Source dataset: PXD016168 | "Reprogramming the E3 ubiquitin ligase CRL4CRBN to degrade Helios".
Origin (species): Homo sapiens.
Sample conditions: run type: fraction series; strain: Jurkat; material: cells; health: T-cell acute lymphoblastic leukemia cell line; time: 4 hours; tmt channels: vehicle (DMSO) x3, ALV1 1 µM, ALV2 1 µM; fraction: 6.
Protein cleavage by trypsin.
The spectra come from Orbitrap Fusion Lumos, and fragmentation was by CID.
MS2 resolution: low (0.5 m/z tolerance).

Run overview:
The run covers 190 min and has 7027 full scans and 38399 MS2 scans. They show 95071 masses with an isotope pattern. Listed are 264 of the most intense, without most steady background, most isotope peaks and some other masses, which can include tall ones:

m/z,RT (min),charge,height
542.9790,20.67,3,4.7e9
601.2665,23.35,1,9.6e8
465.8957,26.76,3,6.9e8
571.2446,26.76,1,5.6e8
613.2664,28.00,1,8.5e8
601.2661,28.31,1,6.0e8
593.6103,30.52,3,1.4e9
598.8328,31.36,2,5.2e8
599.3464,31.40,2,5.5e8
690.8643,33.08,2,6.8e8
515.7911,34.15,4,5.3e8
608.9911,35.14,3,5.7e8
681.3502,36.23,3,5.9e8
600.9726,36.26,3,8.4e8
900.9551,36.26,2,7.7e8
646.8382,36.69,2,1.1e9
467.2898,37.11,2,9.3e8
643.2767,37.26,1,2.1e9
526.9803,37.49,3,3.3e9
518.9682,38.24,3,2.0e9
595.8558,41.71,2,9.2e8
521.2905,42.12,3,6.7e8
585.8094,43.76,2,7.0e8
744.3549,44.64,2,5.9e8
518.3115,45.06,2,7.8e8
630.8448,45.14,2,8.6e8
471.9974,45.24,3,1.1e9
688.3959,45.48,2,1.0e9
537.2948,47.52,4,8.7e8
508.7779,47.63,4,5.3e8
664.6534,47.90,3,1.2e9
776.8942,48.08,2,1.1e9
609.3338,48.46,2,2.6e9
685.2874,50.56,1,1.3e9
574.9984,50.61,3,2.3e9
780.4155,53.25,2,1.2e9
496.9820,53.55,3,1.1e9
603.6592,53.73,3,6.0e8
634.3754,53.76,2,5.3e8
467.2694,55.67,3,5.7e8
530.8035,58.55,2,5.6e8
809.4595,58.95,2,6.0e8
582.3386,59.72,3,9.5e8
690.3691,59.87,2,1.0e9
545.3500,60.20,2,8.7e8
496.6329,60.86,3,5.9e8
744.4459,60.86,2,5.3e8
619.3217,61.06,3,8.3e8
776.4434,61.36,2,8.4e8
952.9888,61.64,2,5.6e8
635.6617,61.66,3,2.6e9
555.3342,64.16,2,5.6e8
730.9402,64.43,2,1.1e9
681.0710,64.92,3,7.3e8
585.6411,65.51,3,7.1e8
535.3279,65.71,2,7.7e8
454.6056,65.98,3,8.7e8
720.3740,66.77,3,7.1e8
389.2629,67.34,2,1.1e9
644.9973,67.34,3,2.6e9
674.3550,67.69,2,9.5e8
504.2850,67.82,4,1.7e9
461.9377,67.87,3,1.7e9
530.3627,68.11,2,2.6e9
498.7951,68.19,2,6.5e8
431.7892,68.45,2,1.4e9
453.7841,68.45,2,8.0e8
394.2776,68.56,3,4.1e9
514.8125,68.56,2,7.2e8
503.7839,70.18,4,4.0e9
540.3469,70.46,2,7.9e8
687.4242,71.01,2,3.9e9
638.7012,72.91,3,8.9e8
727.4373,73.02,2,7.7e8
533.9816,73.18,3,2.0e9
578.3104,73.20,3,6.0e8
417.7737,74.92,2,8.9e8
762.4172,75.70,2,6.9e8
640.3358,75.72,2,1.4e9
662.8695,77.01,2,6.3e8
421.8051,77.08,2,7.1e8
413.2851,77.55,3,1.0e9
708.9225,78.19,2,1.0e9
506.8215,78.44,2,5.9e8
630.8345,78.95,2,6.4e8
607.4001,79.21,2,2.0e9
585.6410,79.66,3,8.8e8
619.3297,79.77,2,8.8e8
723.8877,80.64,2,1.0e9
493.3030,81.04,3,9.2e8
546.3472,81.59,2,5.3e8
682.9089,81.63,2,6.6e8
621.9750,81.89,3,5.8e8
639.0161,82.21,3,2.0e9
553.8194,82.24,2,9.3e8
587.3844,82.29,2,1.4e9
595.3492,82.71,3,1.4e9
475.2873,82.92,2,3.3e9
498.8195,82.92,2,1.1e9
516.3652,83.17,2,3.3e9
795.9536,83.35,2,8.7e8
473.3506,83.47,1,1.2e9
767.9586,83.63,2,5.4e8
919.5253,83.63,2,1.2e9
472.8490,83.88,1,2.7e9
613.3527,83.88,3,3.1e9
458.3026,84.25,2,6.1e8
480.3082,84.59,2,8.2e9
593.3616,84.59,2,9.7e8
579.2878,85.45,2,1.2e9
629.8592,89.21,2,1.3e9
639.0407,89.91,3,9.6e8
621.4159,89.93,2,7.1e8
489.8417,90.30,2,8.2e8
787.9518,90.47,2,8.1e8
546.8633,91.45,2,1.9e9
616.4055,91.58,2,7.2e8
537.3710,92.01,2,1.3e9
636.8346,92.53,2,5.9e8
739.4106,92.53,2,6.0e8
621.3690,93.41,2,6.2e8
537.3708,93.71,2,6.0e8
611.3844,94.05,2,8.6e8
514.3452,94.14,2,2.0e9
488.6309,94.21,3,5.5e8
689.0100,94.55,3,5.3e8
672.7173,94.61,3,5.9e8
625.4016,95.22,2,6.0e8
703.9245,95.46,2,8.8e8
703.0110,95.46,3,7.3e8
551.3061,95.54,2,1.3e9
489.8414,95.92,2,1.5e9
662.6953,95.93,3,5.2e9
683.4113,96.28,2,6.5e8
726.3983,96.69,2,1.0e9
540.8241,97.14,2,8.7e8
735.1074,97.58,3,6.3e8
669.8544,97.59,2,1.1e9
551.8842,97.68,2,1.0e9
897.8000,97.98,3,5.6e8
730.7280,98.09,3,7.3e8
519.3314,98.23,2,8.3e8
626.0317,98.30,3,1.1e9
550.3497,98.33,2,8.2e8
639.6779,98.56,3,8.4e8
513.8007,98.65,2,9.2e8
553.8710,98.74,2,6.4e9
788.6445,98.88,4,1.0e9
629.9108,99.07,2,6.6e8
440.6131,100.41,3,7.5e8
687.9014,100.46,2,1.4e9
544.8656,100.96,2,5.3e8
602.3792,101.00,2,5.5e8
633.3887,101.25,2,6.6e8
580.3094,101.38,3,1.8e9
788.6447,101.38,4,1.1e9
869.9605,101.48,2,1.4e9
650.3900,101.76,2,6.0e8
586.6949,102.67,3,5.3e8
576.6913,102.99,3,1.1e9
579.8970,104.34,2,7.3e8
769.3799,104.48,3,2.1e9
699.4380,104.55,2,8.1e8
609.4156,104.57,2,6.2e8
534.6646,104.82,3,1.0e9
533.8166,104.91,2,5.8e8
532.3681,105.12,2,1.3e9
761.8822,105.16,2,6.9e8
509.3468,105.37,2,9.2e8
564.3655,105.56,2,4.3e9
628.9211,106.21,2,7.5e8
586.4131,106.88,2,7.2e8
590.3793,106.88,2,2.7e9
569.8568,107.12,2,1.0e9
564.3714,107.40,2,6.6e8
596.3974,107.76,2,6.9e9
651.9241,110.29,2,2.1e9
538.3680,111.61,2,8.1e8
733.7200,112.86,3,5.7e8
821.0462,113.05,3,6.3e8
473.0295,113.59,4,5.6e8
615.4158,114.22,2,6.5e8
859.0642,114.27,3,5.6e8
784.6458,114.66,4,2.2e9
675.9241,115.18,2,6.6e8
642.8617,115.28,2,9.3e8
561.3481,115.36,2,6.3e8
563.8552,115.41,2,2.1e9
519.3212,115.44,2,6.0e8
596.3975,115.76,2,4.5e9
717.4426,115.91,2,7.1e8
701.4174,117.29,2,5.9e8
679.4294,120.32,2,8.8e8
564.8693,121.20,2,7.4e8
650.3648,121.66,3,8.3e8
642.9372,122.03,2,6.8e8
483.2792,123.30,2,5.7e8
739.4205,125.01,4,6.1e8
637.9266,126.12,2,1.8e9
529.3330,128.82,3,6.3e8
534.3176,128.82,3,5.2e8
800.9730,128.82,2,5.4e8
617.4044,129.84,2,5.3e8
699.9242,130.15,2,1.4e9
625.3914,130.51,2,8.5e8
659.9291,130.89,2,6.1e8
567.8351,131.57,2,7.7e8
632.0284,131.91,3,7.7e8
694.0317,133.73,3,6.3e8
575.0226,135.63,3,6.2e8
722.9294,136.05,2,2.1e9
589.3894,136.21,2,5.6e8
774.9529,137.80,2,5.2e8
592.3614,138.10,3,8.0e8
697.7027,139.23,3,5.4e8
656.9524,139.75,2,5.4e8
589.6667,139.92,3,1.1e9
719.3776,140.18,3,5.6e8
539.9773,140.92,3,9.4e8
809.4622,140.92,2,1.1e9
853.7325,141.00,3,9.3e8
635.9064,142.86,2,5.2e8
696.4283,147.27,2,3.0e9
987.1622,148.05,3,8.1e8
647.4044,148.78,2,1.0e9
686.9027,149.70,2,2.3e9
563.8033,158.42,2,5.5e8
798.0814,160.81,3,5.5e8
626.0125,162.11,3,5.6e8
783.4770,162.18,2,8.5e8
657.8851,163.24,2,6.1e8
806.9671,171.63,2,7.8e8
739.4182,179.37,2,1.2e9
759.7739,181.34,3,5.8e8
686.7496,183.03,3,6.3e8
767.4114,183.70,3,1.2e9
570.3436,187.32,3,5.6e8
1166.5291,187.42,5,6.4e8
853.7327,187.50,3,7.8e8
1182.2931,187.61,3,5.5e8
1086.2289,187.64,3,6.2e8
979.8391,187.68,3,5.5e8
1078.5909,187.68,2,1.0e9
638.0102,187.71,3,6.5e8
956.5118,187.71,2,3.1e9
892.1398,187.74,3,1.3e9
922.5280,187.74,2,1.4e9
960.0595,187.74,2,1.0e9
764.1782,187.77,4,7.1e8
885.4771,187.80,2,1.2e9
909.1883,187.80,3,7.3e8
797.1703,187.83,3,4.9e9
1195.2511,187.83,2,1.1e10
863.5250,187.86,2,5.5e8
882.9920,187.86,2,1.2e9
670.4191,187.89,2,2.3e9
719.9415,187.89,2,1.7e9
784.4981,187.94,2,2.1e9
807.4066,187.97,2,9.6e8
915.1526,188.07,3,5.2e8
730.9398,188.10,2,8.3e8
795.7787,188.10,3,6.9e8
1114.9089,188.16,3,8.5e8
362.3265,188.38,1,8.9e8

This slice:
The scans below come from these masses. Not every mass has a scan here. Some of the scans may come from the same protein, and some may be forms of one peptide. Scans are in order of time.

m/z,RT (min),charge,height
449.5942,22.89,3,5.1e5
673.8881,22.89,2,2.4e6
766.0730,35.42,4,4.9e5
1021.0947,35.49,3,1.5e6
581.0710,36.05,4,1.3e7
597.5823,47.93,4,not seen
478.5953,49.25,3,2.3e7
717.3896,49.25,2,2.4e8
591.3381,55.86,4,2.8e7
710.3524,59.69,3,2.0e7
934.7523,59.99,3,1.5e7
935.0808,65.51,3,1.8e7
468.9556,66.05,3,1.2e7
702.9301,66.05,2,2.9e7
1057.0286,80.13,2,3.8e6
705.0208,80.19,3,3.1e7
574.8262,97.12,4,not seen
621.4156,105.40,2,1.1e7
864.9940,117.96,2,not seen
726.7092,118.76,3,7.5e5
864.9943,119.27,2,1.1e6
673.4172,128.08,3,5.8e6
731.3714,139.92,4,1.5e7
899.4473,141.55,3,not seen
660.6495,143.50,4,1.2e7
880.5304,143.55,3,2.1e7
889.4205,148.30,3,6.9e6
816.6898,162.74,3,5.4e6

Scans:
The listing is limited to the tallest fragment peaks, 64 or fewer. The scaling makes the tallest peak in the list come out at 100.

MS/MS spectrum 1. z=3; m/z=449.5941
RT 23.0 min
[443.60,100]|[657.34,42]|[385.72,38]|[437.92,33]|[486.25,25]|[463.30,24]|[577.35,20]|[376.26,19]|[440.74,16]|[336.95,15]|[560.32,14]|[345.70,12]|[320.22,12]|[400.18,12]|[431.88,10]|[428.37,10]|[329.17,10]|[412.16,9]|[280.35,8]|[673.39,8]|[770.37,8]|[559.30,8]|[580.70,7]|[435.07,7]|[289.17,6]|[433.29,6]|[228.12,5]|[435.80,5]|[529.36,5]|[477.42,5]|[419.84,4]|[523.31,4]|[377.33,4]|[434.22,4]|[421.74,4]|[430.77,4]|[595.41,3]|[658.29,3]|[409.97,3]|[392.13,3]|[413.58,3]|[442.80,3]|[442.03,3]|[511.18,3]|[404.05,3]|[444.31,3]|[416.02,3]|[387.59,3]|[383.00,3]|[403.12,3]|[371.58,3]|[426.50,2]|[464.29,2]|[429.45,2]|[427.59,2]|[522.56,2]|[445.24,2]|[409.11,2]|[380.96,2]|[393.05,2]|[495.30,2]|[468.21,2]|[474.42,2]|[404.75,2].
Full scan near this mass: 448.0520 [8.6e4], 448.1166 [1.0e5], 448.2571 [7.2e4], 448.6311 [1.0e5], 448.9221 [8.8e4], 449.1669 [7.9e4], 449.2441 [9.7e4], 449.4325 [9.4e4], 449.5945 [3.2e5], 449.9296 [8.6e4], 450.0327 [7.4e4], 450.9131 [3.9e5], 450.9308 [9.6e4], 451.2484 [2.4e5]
Peptide: (tmt)-DPSQLNSK(tmt)
Estimated probability: 99%
Source protein: THUMP domain-containing protein 1 (THUMPD1, Q9NXG2)
Explained peaks: b4-18^2 (320.22), b4^2 (329.17), y4-18^2 (336.95), y4^2 (345.70), y1 (376.26), y1 13C (377.33), b5^2 (385.72), precursor-18^3 (443.60), y2 (463.30), y2 13C (464.29), b7^2 (486.25), b3 (529.36), y3-18 (559.30), y3-17 (560.32), y3 (577.35), b4 (657.34), b4 13C (658.29), y4-17 (673.39), b5 (770.37)

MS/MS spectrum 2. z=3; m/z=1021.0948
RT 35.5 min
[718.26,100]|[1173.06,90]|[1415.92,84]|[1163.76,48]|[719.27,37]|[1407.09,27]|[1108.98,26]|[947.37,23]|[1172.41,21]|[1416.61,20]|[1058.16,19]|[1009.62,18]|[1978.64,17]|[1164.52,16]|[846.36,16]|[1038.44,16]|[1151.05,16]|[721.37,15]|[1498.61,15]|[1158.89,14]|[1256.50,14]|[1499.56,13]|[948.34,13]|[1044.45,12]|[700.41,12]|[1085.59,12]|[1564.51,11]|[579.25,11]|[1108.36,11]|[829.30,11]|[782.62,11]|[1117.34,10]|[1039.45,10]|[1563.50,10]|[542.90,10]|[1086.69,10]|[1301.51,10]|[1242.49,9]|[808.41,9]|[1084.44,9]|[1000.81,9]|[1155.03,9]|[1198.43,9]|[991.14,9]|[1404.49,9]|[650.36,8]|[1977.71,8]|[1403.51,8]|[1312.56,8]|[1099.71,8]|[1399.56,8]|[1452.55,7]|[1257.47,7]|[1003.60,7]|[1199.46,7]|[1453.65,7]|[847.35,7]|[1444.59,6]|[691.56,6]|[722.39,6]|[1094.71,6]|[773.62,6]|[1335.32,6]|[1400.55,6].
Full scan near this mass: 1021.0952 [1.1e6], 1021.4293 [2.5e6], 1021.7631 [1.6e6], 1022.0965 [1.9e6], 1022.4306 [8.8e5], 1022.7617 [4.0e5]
Peptide: (tmt)-YGEAASTEC(cam)NSVC(cam)FGDHTQPC(cam)GGDGR
Estimated probability: 99%
Source protein: Kremen protein 1 (KREMEN1, Q96MU8)
Explained peaks: y10^2 (542.90), b3 (579.25), b4 (650.36), y7 (718.26), y7 13C (719.27), b5 (721.37), b5 13C (722.39), y14^2 (782.62), b6 (808.41), y8-17 (829.30), y8 (846.36), y8 13C (847.35), y9 (947.37), y9 13C (948.34), y18-18^2 (1003.60), b8 (1038.44), b8 13C (1039.45), b17^2 (1058.16), y10 (1084.44), b18^2 (1108.36), b19-18^2 (1163.76), b19^2 (1172.41), b9 (1198.43), y11 (1199.46), y23^2 (1242.49), y12 (1256.50), y12 13C (1257.47), b21^2 (1301.51), b10 (1312.56), y25^2 (1335.32), b11 (1399.56), b11 13C (1400.55), y13 (1403.51), y13 13C (1404.49), b24^2 (1415.92), b12 (1498.61), b12 13C (1499.56), y14 (1563.50), y14 13C (1564.51), b16 (1977.71)

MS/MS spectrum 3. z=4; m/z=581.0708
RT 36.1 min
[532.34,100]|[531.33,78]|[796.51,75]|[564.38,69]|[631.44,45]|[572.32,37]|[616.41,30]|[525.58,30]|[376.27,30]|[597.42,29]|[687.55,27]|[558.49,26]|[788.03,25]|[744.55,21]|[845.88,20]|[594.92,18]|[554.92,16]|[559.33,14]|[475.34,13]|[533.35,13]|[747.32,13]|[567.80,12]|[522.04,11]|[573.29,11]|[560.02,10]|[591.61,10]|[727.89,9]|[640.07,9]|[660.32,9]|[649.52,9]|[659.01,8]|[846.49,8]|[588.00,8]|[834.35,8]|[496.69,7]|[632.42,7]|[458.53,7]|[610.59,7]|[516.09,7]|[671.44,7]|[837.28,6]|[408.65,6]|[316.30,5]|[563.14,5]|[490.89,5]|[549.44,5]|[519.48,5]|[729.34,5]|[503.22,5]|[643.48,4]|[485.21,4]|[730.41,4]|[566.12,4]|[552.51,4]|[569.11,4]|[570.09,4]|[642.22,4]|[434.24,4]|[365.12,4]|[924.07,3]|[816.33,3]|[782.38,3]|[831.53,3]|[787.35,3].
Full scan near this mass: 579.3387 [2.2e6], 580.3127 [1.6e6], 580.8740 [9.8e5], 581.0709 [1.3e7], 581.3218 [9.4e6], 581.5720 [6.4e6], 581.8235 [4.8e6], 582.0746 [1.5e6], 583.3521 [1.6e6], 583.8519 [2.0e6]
Peptide: (tmt)-VEDSSSNGQAHIHVVGVK(tmt)
Estimated probability: 99%
Source protein: AT-rich interactive domain-containing protein 2 (ARID2, Q68CP9)
Explained peaks: y1 (376.27), y2 (475.34), b13^3 (531.33), y3 (532.34), y3 13C (533.35), y14^3 (554.92), b9-18^2 or b14-18^3 (558.49), b14^3 (564.38), y9^2 (594.92), b15^3 (597.42), y4 (631.44), y4 13C (632.42), b17^3 (649.52), b4 (660.32), b11^2 (671.44), y11^2 (687.55), b12^2 (727.89), b5-18 (729.34), y12^2 (744.55), b5 (747.32), y13^2 or b13-17^2 (788.03), b13^2 (796.51), b6-18 (816.33), y14^2 (831.53), b6 (834.35), b14^2 (845.88)

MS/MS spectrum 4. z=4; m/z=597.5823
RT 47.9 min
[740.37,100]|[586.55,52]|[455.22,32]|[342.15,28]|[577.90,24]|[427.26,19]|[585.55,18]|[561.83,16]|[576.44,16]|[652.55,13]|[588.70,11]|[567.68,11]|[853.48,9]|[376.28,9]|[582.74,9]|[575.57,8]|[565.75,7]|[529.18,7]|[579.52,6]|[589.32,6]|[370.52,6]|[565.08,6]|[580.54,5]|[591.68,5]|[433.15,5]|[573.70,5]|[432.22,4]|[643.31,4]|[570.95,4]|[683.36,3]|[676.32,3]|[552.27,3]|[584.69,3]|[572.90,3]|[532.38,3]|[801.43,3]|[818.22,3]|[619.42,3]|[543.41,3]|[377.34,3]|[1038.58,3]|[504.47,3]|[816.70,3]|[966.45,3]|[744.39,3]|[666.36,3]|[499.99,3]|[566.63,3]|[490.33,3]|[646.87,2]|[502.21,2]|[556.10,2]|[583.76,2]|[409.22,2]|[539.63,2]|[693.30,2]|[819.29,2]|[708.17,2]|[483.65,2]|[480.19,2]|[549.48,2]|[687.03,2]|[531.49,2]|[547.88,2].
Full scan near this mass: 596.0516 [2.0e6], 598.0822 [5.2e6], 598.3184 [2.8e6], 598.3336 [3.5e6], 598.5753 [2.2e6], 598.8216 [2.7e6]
Peptide: no confident match

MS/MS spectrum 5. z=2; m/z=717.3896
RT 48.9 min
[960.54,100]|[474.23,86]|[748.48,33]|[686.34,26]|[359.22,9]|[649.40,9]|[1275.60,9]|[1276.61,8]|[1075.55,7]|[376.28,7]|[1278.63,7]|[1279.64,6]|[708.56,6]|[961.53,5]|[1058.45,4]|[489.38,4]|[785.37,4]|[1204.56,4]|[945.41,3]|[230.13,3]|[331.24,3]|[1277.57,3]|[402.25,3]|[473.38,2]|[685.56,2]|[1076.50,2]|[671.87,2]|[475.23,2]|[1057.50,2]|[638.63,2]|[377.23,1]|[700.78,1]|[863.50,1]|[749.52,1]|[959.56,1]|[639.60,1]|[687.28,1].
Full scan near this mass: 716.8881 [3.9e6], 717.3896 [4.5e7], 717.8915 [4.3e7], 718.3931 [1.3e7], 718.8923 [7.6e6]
Peptide: (tmt)-EDPDVC(cam)LK(tmt)
Estimated probability: 99%
Source protein: SH2 domain-containing protein 1A (SH2D1A, O60880)
Explained peaks: a1 (331.24), b1 (359.22), y1 (376.28), y1 13C (377.23), b2 (474.23), b2 13C (475.23), y2 (489.38), y3 (649.40), b4 (686.34), b4 13C (687.28), precursor-18^2 (708.56), y4 (748.48), y4 13C (749.52), b5 (785.37), y5 (863.50), b6 (945.41), y6 (960.54), y6 13C (961.53), y7 (1075.55), y7 13C (1076.50)

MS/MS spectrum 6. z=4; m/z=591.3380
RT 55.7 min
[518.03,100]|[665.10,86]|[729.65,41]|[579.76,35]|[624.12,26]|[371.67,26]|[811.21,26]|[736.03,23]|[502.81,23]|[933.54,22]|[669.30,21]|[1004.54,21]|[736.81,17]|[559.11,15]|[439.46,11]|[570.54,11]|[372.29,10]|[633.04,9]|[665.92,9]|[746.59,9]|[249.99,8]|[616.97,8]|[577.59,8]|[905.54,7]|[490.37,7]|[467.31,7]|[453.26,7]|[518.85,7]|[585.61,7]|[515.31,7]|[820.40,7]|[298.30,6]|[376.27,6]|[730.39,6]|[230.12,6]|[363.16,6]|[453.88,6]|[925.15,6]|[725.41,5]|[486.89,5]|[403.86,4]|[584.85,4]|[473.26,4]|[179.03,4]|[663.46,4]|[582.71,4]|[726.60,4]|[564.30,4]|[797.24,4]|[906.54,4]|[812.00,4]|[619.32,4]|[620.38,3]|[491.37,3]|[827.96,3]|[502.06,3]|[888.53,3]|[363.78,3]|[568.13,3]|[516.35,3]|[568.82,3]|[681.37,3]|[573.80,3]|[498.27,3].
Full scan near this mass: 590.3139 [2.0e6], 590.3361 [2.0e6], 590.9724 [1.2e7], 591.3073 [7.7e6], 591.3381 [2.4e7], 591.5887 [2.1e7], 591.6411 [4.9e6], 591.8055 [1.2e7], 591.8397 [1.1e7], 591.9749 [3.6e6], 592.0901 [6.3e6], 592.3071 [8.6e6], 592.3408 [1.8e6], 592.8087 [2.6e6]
Peptide: (tmt)-ERPPPVPNPDYEPIRK(tmt)
Estimated probability: 99%
Source protein: T-cell surface glycoprotein CD3 epsilon chain (CD3E, P07766)
Explained peaks: y4^2 (371.67), y1 (376.27), b2-17 (498.27), y6^2 (518.03), b8^2 (559.11), y8^2 (624.12), b10^2 (665.10), y10^2 (729.65), b11^2 (746.59), b12^2 (811.21), b6-17 (888.53), b6 (905.54), b6 13C (906.54)

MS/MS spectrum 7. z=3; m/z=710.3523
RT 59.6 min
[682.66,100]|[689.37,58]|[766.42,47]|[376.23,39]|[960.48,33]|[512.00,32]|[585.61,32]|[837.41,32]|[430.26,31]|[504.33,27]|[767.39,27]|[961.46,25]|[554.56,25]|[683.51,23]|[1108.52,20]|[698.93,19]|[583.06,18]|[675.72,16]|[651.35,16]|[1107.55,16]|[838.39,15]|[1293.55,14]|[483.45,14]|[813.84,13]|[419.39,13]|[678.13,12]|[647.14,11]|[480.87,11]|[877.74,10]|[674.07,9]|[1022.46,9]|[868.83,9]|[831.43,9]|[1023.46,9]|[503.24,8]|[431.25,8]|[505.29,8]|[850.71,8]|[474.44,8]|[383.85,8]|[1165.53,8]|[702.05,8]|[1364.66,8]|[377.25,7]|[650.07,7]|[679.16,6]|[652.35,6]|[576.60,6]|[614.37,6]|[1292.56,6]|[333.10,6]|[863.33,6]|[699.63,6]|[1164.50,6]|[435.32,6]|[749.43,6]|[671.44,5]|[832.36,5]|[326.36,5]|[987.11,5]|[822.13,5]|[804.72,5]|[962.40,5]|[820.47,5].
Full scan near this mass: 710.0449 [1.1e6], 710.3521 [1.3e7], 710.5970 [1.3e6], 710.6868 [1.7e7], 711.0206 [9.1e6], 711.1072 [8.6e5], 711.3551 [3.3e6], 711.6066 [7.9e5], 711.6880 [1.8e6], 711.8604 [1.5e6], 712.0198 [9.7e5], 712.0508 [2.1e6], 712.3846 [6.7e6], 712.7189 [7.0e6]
Peptide: (tmt)-SLPSGC(cam)EFGQADM(ox)QK(tmt)
Estimated probability: 99%
Source protein: E3 ubiquitin-protein ligase HUWE1 (HUWE1, Q7Z6Z7)
Explained peaks: y3^2 (326.36), y1 (376.23), y1 13C (377.25), y4^2 (383.85), y5^2 (419.39), b2 (430.26), b2 13C (431.25), b7^2 (480.87), y6^2 (483.45), y7-17^2 or y7-18^2 (503.24), y2 (504.33), y2 13C (505.29), y7^2 (512.00), b8^2 (554.56), b9^2 (583.06), y8^2 (585.61), b4 (614.37), b10^2 (647.14), y9^2 (650.07), y3 (651.35), y3 13C (652.35), b5 (671.44), b11^2 (682.66), y4 (766.42), y4 13C (767.39), b13^2 (813.84), y5-17 (820.47), b6 (831.43), b6 13C (832.36), y5 (837.41), y5 13C (838.39), b14-18^2 or b14-17^2 (868.83), b14^2 (877.74), b7 (960.48), b7 13C (961.46), y7 (1022.46), b8 (1107.55), b9 (1164.50), b10 (1292.56)

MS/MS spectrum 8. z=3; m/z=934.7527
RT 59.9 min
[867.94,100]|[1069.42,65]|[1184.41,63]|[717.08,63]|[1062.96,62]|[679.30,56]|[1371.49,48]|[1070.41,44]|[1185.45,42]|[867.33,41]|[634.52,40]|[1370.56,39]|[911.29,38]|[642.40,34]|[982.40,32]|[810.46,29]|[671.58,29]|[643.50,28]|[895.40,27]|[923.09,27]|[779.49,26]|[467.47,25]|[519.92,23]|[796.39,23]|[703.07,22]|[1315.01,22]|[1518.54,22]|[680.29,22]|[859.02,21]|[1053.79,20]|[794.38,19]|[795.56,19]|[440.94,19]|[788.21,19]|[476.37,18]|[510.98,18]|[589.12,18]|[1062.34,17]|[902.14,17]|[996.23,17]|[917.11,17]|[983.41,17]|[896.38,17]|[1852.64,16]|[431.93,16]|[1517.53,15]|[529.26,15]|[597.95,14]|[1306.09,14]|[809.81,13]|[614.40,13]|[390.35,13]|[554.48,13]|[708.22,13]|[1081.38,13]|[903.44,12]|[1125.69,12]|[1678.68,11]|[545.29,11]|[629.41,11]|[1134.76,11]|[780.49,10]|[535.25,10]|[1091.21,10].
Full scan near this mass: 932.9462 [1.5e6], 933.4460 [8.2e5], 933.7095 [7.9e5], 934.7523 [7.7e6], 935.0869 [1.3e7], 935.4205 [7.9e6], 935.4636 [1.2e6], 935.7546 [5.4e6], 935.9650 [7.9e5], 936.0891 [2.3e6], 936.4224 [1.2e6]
Peptide: (tmt)-NGAGLHTASSC(cam)FWDSSTDGSC(cam)TVR
Estimated probability: 99%
Source protein: Dynein light chain Tctex-type 1 (DYNLT1, P63172)
Explained peaks: b6^2 (390.35), b7^2 (440.94), b8^2 (476.37), b9^2 (519.92), b4 (529.26), y4 (535.25), a5 (614.40), b5 (642.40), y6 (679.30), y6 13C (680.29), b12^2 (717.08), b6 (779.49), b6 13C (780.49), y7 (794.38), b13^2 (809.81), b14^2 (867.33), y8 (895.40), y8 13C (896.38), b15-18^2 (902.14), b15^2 (911.29), y9 (982.40), y9 13C (983.41), b18^2 (1062.96), y10 (1069.42), y10 13C (1070.41), y19^2 (1081.38), b19^2 (1091.21), b10 or b20-18^2 (1125.69), b20^2 (1134.76), y11 (1184.41), y11 13C (1185.45), b23^2 (1315.01), y12 (1370.56), y13 (1517.53)

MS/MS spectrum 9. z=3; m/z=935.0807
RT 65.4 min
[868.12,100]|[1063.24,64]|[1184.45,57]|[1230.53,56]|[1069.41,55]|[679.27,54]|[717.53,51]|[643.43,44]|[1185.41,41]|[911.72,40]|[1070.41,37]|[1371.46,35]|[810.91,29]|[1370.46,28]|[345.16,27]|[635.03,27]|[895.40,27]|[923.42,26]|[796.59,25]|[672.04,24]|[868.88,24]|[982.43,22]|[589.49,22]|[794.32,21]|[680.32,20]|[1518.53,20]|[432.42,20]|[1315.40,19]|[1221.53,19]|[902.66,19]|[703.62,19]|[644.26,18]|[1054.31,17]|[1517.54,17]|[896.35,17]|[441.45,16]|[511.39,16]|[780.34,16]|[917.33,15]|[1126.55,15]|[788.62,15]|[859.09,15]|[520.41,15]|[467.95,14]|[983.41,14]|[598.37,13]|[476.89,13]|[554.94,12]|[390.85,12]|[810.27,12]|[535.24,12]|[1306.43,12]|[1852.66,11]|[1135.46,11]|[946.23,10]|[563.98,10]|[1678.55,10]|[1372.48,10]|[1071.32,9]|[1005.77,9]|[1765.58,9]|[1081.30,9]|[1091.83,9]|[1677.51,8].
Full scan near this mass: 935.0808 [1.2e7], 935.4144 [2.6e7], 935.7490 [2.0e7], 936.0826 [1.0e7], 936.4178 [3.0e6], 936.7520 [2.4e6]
Against scan 8, the neutral mass is about 0.98 Da heavier. Recurring here: that scan's y7, y8, y9, y10, y11, y12, y13 and y19^2.
Peptide: (tmt)-N(deam)GAGLHTASSC(cam)FWDSSTDGSC(cam)TVR
Estimated probability: 95%
Source protein: Dynein light chain Tctex-type 1 (DYNLT1, P63172)
Explained peaks: b1 (345.16), b6^2 (390.85), b7^2 (441.45), b8^2 (476.89), b9^2 (520.41), y4 (535.24), b10^2 (563.98), b5 (643.43), b5 13C (644.26), y6 (679.27), y6 13C (680.32), b12^2 (717.53), b6 (780.34), y7 (794.32), b13^2 (810.27), b14-18^2 (859.09), b14^2 (868.12), y8 (895.40), y8 13C (896.35), b15^2 (911.72), y16-18^2 (917.33), y9 (982.43), y9 13C (983.41), b17^2 (1005.77), b18^2 (1063.24), y10 (1069.41), y10 13C (1070.41), y19^2 (1081.30), b19^2 (1091.83), b10 (1126.55), b20^2 (1135.46), y11 (1184.45), y11 13C (1185.41), b23^2 (1315.40), y12 (1370.46), y13 (1517.54), y13 13C (1518.53), y14 (1677.51), y14 13C (1678.55)

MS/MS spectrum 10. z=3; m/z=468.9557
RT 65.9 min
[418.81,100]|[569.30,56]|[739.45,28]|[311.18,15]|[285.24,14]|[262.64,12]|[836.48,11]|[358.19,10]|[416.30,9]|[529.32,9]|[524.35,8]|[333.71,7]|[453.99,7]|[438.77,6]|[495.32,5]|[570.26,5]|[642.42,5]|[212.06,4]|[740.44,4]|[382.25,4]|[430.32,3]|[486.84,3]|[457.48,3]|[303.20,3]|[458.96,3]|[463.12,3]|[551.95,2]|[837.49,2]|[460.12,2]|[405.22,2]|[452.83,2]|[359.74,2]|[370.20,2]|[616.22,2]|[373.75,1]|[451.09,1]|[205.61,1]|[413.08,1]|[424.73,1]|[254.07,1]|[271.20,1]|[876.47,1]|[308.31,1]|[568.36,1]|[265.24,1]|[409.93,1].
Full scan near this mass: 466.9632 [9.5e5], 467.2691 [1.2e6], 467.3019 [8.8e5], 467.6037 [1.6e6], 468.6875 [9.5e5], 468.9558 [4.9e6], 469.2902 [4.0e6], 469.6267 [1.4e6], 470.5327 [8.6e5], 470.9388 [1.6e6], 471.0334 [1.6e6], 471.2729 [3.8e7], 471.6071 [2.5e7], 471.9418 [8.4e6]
Peptide: (tmt)-QPNPPLILQR
Estimated probability: 99%
Source protein: E3 ubiquitin-protein ligase HUWE1 (HUWE1, Q7Z6Z7)
Explained peaks: y2-18 or b3^2 (285.24), y2 (303.20), b1 (358.19), b5^2 (382.25), y3 (416.30), y7^2 (418.81), b6^2 (438.77), b7^2 (495.32), y9^2 (524.35), y4 (529.32), b8^2 (551.95), b3 (569.30), b3 13C (570.26), y5 (642.42), y6 (739.45), y6 13C (740.44), y7 (836.48), y7 13C (837.49), b6 (876.47)

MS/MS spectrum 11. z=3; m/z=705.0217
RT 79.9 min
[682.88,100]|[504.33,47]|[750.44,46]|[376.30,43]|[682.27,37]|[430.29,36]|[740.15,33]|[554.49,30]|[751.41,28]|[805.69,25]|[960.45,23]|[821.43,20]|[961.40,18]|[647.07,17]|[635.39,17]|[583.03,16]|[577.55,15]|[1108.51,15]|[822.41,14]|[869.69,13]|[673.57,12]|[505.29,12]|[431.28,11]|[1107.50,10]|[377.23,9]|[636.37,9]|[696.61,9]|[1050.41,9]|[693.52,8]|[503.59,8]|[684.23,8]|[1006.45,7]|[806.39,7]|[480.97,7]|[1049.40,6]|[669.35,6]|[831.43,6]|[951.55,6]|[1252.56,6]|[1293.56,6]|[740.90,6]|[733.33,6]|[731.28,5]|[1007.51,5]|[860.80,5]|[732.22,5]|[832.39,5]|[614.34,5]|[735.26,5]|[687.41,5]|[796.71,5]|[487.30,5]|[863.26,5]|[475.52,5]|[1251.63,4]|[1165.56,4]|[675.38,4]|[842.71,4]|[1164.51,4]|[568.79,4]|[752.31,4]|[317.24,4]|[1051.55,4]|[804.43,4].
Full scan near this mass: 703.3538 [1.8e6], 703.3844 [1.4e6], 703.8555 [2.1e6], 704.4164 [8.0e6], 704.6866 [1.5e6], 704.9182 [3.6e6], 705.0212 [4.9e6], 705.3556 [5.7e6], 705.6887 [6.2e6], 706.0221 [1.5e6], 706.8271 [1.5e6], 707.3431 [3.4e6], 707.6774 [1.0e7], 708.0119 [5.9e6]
Against scan 7, this peptide measures about 15.99 Da lighter. Recurring here: that scan's b8, b8^2, b9, b9^2, b10^2, b11^2, y1 and y2. Shifted by that mass, divided by the ion's charge: that scan's b13^2 to 805.69, b14^2 to 869.69, y3 to 635.39, y4 to 750.44, y5 to 821.43.
Peptide: (tmt)-SLPSGC(cam)EFGQADMQK(tmt)
Estimated probability: 99%
Source protein: E3 ubiquitin-protein ligase HUWE1 (HUWE1, Q7Z6Z7)
Explained peaks: b1 (317.24), y1 (376.30), y1 13C (377.23), b2 (430.29), b2 13C (431.28), b7^2 (480.97), y2-17 (487.30), y2 (504.33), y2 13C (505.29), b8^2 (554.49), y8^2 (577.55), b9^2 (583.03), b4 (614.34), y3 (635.39), y3 13C (636.37), b10^2 (647.07), b11-18^2 (673.57), b11^2 (682.27), y4-17 (733.33), b12^2 (740.15), y4 (750.44), y4 13C (751.41), y5-17 (804.43), b13^2 (805.69), y5 (821.43), b6 (831.43), b14^2 (869.69), b7 (960.45), y7 (1006.45), y7 13C (1007.51), b8 (1107.50), b9 (1164.51)

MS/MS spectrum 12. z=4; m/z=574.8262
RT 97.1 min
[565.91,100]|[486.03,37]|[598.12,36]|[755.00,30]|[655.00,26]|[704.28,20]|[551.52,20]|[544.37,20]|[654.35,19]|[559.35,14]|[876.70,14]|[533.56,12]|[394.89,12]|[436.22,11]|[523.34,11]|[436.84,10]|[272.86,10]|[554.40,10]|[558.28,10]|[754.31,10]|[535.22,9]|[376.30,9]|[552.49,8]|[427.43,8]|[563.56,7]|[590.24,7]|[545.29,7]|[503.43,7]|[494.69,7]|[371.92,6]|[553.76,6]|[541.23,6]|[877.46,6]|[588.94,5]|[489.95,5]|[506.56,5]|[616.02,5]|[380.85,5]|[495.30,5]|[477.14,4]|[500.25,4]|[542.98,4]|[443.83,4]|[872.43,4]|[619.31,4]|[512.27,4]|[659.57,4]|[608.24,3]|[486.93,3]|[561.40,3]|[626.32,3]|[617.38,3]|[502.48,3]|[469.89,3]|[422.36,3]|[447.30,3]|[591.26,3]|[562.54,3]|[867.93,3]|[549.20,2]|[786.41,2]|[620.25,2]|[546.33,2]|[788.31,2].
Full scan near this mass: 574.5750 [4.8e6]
Peptide: (tmt)-M(ox)VNPTTVLESPHSLPAK(tmt) with an M+1 precursor
Estimated probability: 99%
Source protein: E3 ubiquitin-protein ligase HUWE1 (HUWE1, Q7Z6Z7)
Explained peaks: y3^2 (272.86), y1 (376.30), b5^2 (394.89), y10^3 (436.84), y2 (447.30), y8^2 (533.56), y3 (544.37), y3 13C (545.29), b8^2 (551.52), b3 (590.24), b3 13C (591.26), y9^2 (598.12), y10^2 (654.35), y11^2 (704.28), y12^2 (754.31), b5 (788.31), b14^2 (876.70)

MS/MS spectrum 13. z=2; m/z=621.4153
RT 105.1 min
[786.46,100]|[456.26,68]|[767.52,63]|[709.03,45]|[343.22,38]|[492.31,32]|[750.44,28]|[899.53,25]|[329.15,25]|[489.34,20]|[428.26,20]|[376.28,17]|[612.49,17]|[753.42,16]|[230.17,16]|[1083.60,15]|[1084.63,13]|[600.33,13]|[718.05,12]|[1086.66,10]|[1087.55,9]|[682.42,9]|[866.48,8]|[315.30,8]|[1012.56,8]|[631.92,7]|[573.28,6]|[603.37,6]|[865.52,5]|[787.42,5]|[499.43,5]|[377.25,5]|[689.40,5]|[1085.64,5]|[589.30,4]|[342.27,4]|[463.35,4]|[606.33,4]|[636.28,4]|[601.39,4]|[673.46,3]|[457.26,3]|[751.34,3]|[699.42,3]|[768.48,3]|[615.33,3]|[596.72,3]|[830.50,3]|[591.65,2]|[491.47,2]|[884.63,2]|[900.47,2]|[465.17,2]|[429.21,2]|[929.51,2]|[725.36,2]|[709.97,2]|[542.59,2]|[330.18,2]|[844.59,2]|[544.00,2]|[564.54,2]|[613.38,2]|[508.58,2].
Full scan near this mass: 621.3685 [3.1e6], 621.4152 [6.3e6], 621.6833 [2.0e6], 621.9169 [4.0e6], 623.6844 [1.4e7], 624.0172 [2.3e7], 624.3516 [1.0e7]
Peptide: (tmt)-LLPAEIK(tmt)
Estimated probability: 95%
Source protein: Serine/threonine-protein kinase 33 (STK33, Q9BYT3)
Explained peaks: a1 (315.30), b1 (343.22), y1 (376.28), y1 13C (377.25), a2 (428.26), b2 (456.26), b2 13C (457.26), y2 (489.34), y3-18 (600.33), b4-18 (606.33), precursor-18^2 (612.49), y4 (689.40), b5 (753.42), y5 (786.46), y5 13C (787.42), b6 (866.48), y6 (899.53), y6 13C (900.47)

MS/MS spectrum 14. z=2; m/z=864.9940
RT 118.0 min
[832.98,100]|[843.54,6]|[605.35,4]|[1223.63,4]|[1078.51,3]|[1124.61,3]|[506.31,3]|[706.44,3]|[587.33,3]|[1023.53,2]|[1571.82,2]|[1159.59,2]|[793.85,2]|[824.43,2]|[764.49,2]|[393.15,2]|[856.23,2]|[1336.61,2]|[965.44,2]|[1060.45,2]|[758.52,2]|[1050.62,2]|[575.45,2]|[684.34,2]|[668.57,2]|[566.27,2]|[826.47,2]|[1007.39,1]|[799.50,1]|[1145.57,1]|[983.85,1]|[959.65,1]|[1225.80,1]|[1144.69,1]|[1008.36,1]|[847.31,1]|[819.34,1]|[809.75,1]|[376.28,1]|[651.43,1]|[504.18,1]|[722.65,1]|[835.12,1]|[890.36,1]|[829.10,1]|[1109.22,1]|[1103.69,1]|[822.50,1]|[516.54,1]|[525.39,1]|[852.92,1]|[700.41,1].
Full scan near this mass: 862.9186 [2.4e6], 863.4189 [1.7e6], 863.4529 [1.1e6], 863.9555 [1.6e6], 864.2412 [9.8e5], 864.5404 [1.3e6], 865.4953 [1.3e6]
Peptide: (tmt)-YIVTC(cam)VIM(ox)QK(tmt)
Estimated probability: 99%
Source protein: Dynein light chain Tctex-type 1 (DYNLT1, P63172)
Explained peaks: y1 (376.28), b1 (393.15), b2 (506.31), b3-18 (587.33), b3 (605.35), b4 (706.44), y4 (764.49), y6 (1023.53), b7 (1078.51), y7 (1124.61), y8 (1223.63), b9-17 (1336.61)

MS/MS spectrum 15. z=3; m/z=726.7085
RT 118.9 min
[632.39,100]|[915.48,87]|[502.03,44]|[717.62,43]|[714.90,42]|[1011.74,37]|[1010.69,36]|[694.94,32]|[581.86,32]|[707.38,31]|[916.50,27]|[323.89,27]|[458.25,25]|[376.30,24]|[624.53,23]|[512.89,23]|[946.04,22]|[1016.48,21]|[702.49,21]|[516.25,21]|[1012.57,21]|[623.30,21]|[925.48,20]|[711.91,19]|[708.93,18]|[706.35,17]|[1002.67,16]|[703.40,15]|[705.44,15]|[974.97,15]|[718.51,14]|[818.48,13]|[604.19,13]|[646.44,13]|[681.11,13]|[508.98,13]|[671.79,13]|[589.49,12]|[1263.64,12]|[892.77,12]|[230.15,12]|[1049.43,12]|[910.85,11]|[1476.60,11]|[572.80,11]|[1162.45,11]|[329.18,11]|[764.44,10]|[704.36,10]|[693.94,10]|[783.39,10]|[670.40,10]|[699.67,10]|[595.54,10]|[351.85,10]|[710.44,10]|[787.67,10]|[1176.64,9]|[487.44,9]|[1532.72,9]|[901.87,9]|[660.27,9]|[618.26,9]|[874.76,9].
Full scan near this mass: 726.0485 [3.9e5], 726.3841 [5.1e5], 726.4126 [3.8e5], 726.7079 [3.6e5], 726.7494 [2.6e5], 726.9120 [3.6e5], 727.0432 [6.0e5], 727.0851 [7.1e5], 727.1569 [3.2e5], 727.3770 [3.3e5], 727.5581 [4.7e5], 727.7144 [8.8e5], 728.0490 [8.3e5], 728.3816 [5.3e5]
Peptide: (tmt)-ENMETGTGLTPVMTQALR
Estimated probability: 90%
Source protein: Proline-rich protein 11 (PRR11, Q96HE9)
Explained peaks: y8^2 (458.25), y4 (487.44), y9^2 (508.98), b9-18^2 (572.80), b9^2 (581.86), b3 (604.19), b10-18^2 (623.30), b10^2 (632.39), b11-18^2 (671.79), b11^2 (681.11), y7 (818.48), y17^2 or b15^2 (910.85), y8 (915.48), y8 13C (916.50), b16^2 (946.04), b17^2 (1002.67), y9 (1016.48), b8 (1049.43), b9 (1162.45), b10 (1263.64)

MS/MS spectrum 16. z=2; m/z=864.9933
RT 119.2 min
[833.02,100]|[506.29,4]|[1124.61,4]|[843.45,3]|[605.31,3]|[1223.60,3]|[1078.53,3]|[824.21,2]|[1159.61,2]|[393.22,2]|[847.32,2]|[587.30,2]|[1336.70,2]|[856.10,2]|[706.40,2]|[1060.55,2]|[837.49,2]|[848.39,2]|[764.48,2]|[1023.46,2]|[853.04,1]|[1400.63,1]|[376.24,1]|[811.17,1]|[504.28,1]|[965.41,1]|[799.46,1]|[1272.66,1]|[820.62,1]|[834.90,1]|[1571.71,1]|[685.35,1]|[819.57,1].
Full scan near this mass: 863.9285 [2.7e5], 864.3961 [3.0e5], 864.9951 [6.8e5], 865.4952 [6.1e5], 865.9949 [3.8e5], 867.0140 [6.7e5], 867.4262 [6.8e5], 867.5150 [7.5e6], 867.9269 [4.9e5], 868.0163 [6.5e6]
The same precursor as scan 14. Shared peaks include that scan's b1, b2, b3, b4, b7, y1, y7 and y8.
Peptide: (tmt)-YIVTC(cam)VIM(ox)QK(tmt)
Estimated probability: 99%
Source protein: Dynein light chain Tctex-type 1 (DYNLT1, P63172)
Explained peaks: y1 (376.24), b1 (393.22), y2 (504.28), b2 (506.29), b3-18 (587.30), b3 (605.31), b4 (706.40), b7-18 (1060.55), b7 (1078.53), y7 (1124.61), y8 (1223.60)

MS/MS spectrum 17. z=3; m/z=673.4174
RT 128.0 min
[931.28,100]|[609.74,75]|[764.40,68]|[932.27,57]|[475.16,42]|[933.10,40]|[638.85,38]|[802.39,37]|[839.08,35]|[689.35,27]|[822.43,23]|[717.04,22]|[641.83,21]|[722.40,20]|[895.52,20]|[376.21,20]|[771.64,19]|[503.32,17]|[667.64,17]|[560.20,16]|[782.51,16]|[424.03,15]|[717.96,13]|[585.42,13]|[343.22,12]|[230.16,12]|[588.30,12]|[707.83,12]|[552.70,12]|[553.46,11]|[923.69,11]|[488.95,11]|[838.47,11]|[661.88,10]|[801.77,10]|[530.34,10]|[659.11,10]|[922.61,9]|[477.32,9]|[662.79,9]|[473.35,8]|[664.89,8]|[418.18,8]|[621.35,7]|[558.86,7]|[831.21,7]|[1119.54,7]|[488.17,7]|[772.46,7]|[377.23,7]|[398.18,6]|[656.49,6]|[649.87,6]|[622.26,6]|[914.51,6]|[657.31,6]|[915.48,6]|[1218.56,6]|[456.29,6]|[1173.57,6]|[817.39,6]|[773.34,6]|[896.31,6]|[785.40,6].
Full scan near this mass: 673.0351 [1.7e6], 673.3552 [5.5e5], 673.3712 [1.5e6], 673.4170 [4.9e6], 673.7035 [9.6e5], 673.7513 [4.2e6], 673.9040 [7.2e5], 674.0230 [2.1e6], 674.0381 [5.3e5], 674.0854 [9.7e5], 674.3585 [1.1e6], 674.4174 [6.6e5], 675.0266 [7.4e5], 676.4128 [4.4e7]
Peptide: (tmt)-LIEVTEEELK(tmt)K(tmt)
Estimated probability: 90%
Source protein: Cytochrome b5 reductase 4 (CYB5R4, Q7L1T6)
Explained peaks: b1 (343.22), y1 (376.21), y1 13C (377.23), y3^2 (424.03), b2 (456.29), y5^2 (552.70), b3 (585.42), a4 (656.49), y7-18^2 (659.11), b5 (785.40), b10^2 (822.43), y10^2 (838.47), b6 (914.51)

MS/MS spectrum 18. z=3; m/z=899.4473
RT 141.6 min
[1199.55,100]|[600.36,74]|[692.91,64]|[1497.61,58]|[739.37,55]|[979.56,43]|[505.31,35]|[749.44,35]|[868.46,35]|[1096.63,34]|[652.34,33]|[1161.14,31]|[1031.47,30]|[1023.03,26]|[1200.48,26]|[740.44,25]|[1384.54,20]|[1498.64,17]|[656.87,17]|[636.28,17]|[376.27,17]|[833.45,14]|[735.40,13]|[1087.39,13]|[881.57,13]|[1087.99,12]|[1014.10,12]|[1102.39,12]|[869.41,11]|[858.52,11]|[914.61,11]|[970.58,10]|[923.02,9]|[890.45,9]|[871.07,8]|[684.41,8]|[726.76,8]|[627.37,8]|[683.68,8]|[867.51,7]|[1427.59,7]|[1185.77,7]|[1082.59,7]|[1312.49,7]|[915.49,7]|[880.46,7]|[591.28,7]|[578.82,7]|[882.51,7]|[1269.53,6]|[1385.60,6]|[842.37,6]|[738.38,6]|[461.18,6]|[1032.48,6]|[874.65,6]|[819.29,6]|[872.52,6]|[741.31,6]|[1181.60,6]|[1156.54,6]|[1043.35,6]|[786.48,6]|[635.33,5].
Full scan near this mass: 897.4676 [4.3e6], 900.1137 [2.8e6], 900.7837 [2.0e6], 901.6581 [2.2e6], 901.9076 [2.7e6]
Peptide: LPSAHTC(cam)FNQLDLPAYESFEK(tmt)
Estimated probability: 99%
Source protein: E3 ubiquitin-protein ligase HUWE1 (HUWE1, Q7Z6Z7)
Explained peaks: y1 (376.27), y2 (505.31), b10^2 (578.82), y8^2 (600.36), y3 (652.34), y9^2 (656.87), b12^2 (692.91), y4 (739.37), y4 13C (740.44), b13^2 (749.44), b15^2 (833.45), y5 (868.46), y5 13C (869.41), b17-18^2 (970.58), b17^2 (979.56), b18-18^2 (1014.10), b18^2 (1023.03), y6 (1031.47), y6 13C (1032.48), b19^2 (1096.63), y7 (1102.39), b10 (1156.54), b20^2 (1161.14), y8-18 (1181.60), y8 (1199.55), y8 13C (1200.48), b11 (1269.53), b12 (1384.54), b12 13C (1385.60), y10 (1427.59), b13 (1497.61), b13 13C (1498.64)

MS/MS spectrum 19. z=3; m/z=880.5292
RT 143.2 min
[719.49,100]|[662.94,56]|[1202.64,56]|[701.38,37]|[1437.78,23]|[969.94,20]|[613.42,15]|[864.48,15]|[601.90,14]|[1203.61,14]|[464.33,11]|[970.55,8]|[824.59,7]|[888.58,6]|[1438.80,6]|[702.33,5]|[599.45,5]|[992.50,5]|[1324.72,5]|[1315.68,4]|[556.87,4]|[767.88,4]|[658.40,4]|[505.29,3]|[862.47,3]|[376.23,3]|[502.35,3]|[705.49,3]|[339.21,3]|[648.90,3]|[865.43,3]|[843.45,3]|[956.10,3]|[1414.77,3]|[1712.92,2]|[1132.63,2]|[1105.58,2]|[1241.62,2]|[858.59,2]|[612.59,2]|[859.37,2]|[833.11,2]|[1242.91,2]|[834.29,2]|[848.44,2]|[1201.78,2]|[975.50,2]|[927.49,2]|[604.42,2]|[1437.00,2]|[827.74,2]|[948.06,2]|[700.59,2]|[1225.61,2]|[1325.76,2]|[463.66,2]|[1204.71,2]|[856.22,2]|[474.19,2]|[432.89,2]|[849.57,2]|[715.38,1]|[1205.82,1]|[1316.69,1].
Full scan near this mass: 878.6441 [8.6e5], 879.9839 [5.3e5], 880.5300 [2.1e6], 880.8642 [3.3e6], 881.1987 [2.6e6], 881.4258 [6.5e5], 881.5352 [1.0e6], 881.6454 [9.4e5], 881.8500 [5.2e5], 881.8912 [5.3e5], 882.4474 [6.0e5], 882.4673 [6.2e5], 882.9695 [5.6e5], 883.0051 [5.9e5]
Peptide: (tmt)-QK(tmt)PDQGIVIPLQYPVEK(tmt)
Estimated probability: 99%
Source protein: SH2 domain-containing protein 1A (SH2D1A, O60880)
Explained peaks: y1 (376.23), b4^2 (464.33), y2 (505.29), b6^2 (556.87), y8^2 (601.90), b7^2 (613.42), y9^2 (658.40), b8^2 (662.94), y4 (701.38), y4 13C (702.33), b9^2 (719.49), b10^2 (767.88), b11^2 (824.59), y5 (864.48), y5 13C (865.43), b12^2 (888.58), b4 (927.49), b13^2 (969.94), y6 (992.50), y7 (1105.58), y8 (1202.64), y8 13C (1203.61), y9 (1315.68), y9 13C (1316.69), b8 (1324.72), b8 13C (1325.76), y10 (1414.77), b9 (1437.78), b9 13C (1438.80), y13 (1712.92)

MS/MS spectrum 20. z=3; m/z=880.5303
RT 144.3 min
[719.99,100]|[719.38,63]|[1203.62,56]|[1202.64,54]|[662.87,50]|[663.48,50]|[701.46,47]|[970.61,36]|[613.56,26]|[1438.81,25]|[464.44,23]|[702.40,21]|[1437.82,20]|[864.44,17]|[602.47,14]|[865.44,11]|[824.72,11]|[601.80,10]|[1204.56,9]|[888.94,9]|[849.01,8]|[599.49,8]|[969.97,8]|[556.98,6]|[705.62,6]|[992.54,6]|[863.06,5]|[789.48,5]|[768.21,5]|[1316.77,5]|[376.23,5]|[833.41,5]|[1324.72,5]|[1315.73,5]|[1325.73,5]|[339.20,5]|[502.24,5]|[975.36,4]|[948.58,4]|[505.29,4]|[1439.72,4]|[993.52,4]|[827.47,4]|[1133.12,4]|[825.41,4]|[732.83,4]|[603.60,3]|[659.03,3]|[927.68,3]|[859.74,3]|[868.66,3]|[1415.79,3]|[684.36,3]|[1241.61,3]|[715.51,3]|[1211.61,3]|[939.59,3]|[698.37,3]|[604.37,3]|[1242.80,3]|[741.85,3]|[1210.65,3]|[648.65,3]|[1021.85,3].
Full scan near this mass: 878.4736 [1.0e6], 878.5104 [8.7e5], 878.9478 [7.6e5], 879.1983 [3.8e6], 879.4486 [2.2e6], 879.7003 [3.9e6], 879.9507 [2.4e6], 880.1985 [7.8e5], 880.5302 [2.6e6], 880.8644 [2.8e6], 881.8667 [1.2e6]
Same precursor as scan 19. The peaks in common include scan 19's y1, y2, y4, y5, y6, y8, y8^2 and y9.
Peptide: (tmt)-QK(tmt)PDQGIVIPLQYPVEK(tmt)
Estimated probability: 99%
Source protein: SH2 domain-containing protein 1A (SH2D1A, O60880)
Explained peaks: y1 (376.23), b4^2 (464.44), y2 (505.29), b6^2 (556.98), y8^2 (601.80), b7^2 (613.56), b8^2 (662.87), y4-17 (684.36), b2-17 (698.37), y4 (701.46), y4 13C (702.40), b2 (715.51), b9^2 (719.38), b10^2 (768.21), b11^2 (824.72), y5 (864.44), y5 13C (865.44), b12^2 (888.94), b4 (927.68), b13^2 (969.97), y6 (992.54), y6 13C (993.52), y8 (1202.64), y9 (1315.73), b8 (1324.72), b8 13C (1325.73), b9 (1437.82)

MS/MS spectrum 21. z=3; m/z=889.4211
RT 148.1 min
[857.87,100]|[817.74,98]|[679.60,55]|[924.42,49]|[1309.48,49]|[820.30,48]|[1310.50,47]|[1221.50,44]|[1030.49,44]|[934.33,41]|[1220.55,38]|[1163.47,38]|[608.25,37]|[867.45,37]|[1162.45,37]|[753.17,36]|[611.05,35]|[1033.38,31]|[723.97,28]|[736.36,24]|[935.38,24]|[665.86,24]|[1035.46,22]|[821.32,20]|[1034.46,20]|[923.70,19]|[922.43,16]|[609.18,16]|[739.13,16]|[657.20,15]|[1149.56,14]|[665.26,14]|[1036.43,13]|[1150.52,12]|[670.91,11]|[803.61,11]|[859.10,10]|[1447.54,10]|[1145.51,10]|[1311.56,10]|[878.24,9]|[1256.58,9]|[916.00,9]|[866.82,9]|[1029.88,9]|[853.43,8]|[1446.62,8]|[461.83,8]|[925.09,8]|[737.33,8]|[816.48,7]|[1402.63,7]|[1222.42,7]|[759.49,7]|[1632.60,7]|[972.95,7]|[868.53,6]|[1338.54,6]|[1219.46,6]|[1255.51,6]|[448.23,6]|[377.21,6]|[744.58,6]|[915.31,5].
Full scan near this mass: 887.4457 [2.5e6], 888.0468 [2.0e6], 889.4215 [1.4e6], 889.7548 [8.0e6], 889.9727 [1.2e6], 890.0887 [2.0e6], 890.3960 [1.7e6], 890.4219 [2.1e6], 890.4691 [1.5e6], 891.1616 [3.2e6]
Peptide: (tmt)-FAC(cam)QWLNAHFEVNPDC(cam)SVSR
Estimated probability: 99%
Source protein: AT-rich interactive domain-containing protein 2 (ARID2, Q68CP9)
Explained peaks: b1 (377.21), b5^2 (461.83), y5 or b3 (608.25), b9^2 (679.60), y12^2 (723.97), b4 (736.36), b4 13C (737.33), b10^2 (753.17), y13^2 (759.49), y14^2 (816.48), b11^2 (817.74), y7 (820.30), y7 13C (821.32), b12-18^2 (857.87), b12^2 (866.82), b5 (922.43), b13^2 (924.42), y8 (934.33), y8 13C (935.38), b14^2 (972.95), y17^2 or b15^2 (1029.88), y9 (1033.38), y9 13C (1034.46), b6 (1035.46), b6 13C (1036.43), y19^2 (1145.51), b7 (1149.56), b7 13C (1150.52), y10 (1162.45), b8 (1220.55), y11 (1309.48), y11 13C (1310.50), y12 (1446.62)

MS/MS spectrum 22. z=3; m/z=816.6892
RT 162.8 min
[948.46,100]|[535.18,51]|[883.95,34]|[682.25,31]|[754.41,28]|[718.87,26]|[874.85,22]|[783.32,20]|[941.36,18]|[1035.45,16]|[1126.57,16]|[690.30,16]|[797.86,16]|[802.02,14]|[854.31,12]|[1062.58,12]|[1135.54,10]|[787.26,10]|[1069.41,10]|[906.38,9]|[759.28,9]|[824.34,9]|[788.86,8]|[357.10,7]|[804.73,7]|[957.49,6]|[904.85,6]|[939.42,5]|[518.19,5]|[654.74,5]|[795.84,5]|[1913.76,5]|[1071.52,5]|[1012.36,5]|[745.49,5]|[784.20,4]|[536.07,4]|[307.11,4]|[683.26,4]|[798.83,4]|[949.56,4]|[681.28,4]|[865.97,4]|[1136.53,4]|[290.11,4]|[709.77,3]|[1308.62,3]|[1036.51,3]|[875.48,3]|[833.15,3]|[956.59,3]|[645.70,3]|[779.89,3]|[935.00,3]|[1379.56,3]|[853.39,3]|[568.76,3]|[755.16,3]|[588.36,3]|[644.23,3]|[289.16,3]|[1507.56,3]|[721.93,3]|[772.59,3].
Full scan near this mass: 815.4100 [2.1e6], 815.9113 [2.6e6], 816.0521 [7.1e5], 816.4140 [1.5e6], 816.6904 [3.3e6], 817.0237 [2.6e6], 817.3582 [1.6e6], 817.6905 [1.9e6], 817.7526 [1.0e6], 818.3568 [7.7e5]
Peptide: (tmt)-ADDLDFETGDAGASATFPMQC(cam)
Estimated probability: 99%
Source protein: Eukaryotic translation initiation factor 5A-1 (EIF5A, P63241) (or a close relative)
Explained peaks: y2-18 (289.16), y2-17 (290.11), y2 (307.11), y4 (535.18), y4 13C (536.07), b8^2 (568.76), b4 (644.23), b10^2 (654.74), b11-18^2 (681.28), y5 (682.25), y5 13C (683.26), b11^2 (690.30), b12-18^2 (709.77), b12^2 (718.87), b13-18^2 (745.49), b13^2 (754.41), b5 (759.28), y6 (783.32), y6 13C (784.20), b14-18^2 (788.86), b14^2 (797.86), b15-18^2 (824.34), y7 (854.31), b16-18^2 (874.85), b16^2 (883.95), b6 (906.38), y8 (941.36), b17-18^2 (948.46), b17^2 (957.49), y9 (1012.36), b7 (1035.45), b7 13C (1036.51), b19-18^2 (1062.58), y10 (1069.41), b19^2 (1071.52), b20-18^2 (1126.57), b20^2 (1135.54), b8 (1136.53), b10 (1308.62), b11 (1379.56), b13 (1507.56), b17 (1913.76)

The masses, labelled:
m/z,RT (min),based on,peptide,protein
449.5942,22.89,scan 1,(tmt)-DPSQLNSK(tmt),THUMPD1
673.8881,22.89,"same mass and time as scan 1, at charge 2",(tmt)-DPSQLNSK(tmt),THUMPD1
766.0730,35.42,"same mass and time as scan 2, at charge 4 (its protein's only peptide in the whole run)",(tmt)-YGEAASTEC(cam)NSVC(cam)FGDHTQPC(cam)GGDGR,KREMEN1 (rests on one peptide)
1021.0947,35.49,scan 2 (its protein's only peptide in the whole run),(tmt)-YGEAASTEC(cam)NSVC(cam)FGDHTQPC(cam)GGDGR,KREMEN1 (rests on one peptide)
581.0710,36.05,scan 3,(tmt)-VEDSSSNGQAHIHVVGVK(tmt),ARID2
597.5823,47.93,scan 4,unknown,-
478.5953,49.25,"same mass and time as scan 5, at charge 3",(tmt)-EDPDVC(cam)LK(tmt),SH2D1A
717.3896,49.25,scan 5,(tmt)-EDPDVC(cam)LK(tmt),SH2D1A
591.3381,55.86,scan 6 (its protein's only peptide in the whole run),(tmt)-ERPPPVPNPDYEPIRK(tmt),CD3E (rests on one peptide)
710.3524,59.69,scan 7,(tmt)-SLPSGC(cam)EFGQADM(ox)QK(tmt),HUWE1
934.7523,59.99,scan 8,(tmt)-NGAGLHTASSC(cam)FWDSSTDGSC(cam)TVR,DYNLT1
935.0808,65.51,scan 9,(tmt)-N(deam)GAGLHTASSC(cam)FWDSSTDGSC(cam)TVR,DYNLT1
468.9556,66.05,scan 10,(tmt)-QPNPPLILQR,HUWE1
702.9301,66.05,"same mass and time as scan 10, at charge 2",(tmt)-QPNPPLILQR,HUWE1
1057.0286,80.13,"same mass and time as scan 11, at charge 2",(tmt)-SLPSGC(cam)EFGQADMQK(tmt),HUWE1
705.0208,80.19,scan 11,(tmt)-SLPSGC(cam)EFGQADMQK(tmt),HUWE1
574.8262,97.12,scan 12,(tmt)-M(ox)VNPTTVLESPHSLPAK(tmt) with an M+1 precursor,HUWE1
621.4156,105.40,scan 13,(tmt)-LLPAEIK(tmt),STK33
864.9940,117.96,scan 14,(tmt)-YIVTC(cam)VIM(ox)QK(tmt),DYNLT1
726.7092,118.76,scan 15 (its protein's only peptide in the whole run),(tmt)-ENMETGTGLTPVMTQALR,PRR11 (rests on one peptide)
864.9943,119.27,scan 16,(tmt)-YIVTC(cam)VIM(ox)QK(tmt),DYNLT1
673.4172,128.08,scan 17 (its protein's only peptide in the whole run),(tmt)-LIEVTEEELK(tmt)K(tmt),CYB5R4 (rests on one peptide)
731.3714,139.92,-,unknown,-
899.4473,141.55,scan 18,LPSAHTC(cam)FNQLDLPAYESFEK(tmt),HUWE1
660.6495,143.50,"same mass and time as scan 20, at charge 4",(tmt)-QK(tmt)PDQGIVIPLQYPVEK(tmt),SH2D1A
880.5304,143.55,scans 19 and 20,(tmt)-QK(tmt)PDQGIVIPLQYPVEK(tmt),SH2D1A
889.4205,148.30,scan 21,(tmt)-FAC(cam)QWLNAHFEVNPDC(cam)SVSR,ARID2
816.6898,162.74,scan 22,(tmt)-ADDLDFETGDAGASATFPMQC(cam),EIF5A (or a close relative)

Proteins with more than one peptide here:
- Scans 3 and 21: 2 peptides of AT-rich interactive domain-containing protein 2 (ARID2, Q68CP9). These scans cover residues 523-542 and 583-600 of its 1835 residues.
- Scans 5, 19 and 20: 2 peptides of SH2 domain-containing protein 1A (SH2D1A, O60880). These scans cover residues 88-104 and 119-126 of its 128 residues.
- Scans 7, 10, 11, 12 and 18: 4 peptides of E3 ubiquitin-protein ligase HUWE1 (HUWE1, Q7Z6Z7). These scans cover residues 959-973, 1209-1225, 2570-2579 and 4335-4355 of its 4374 residues.
- Scans 8, 9, 14 and 16: 2 peptides of Dynein light chain Tctex-type 1 (DYNLT1, P63172). These scans cover residues 63-96 of its 113 residues.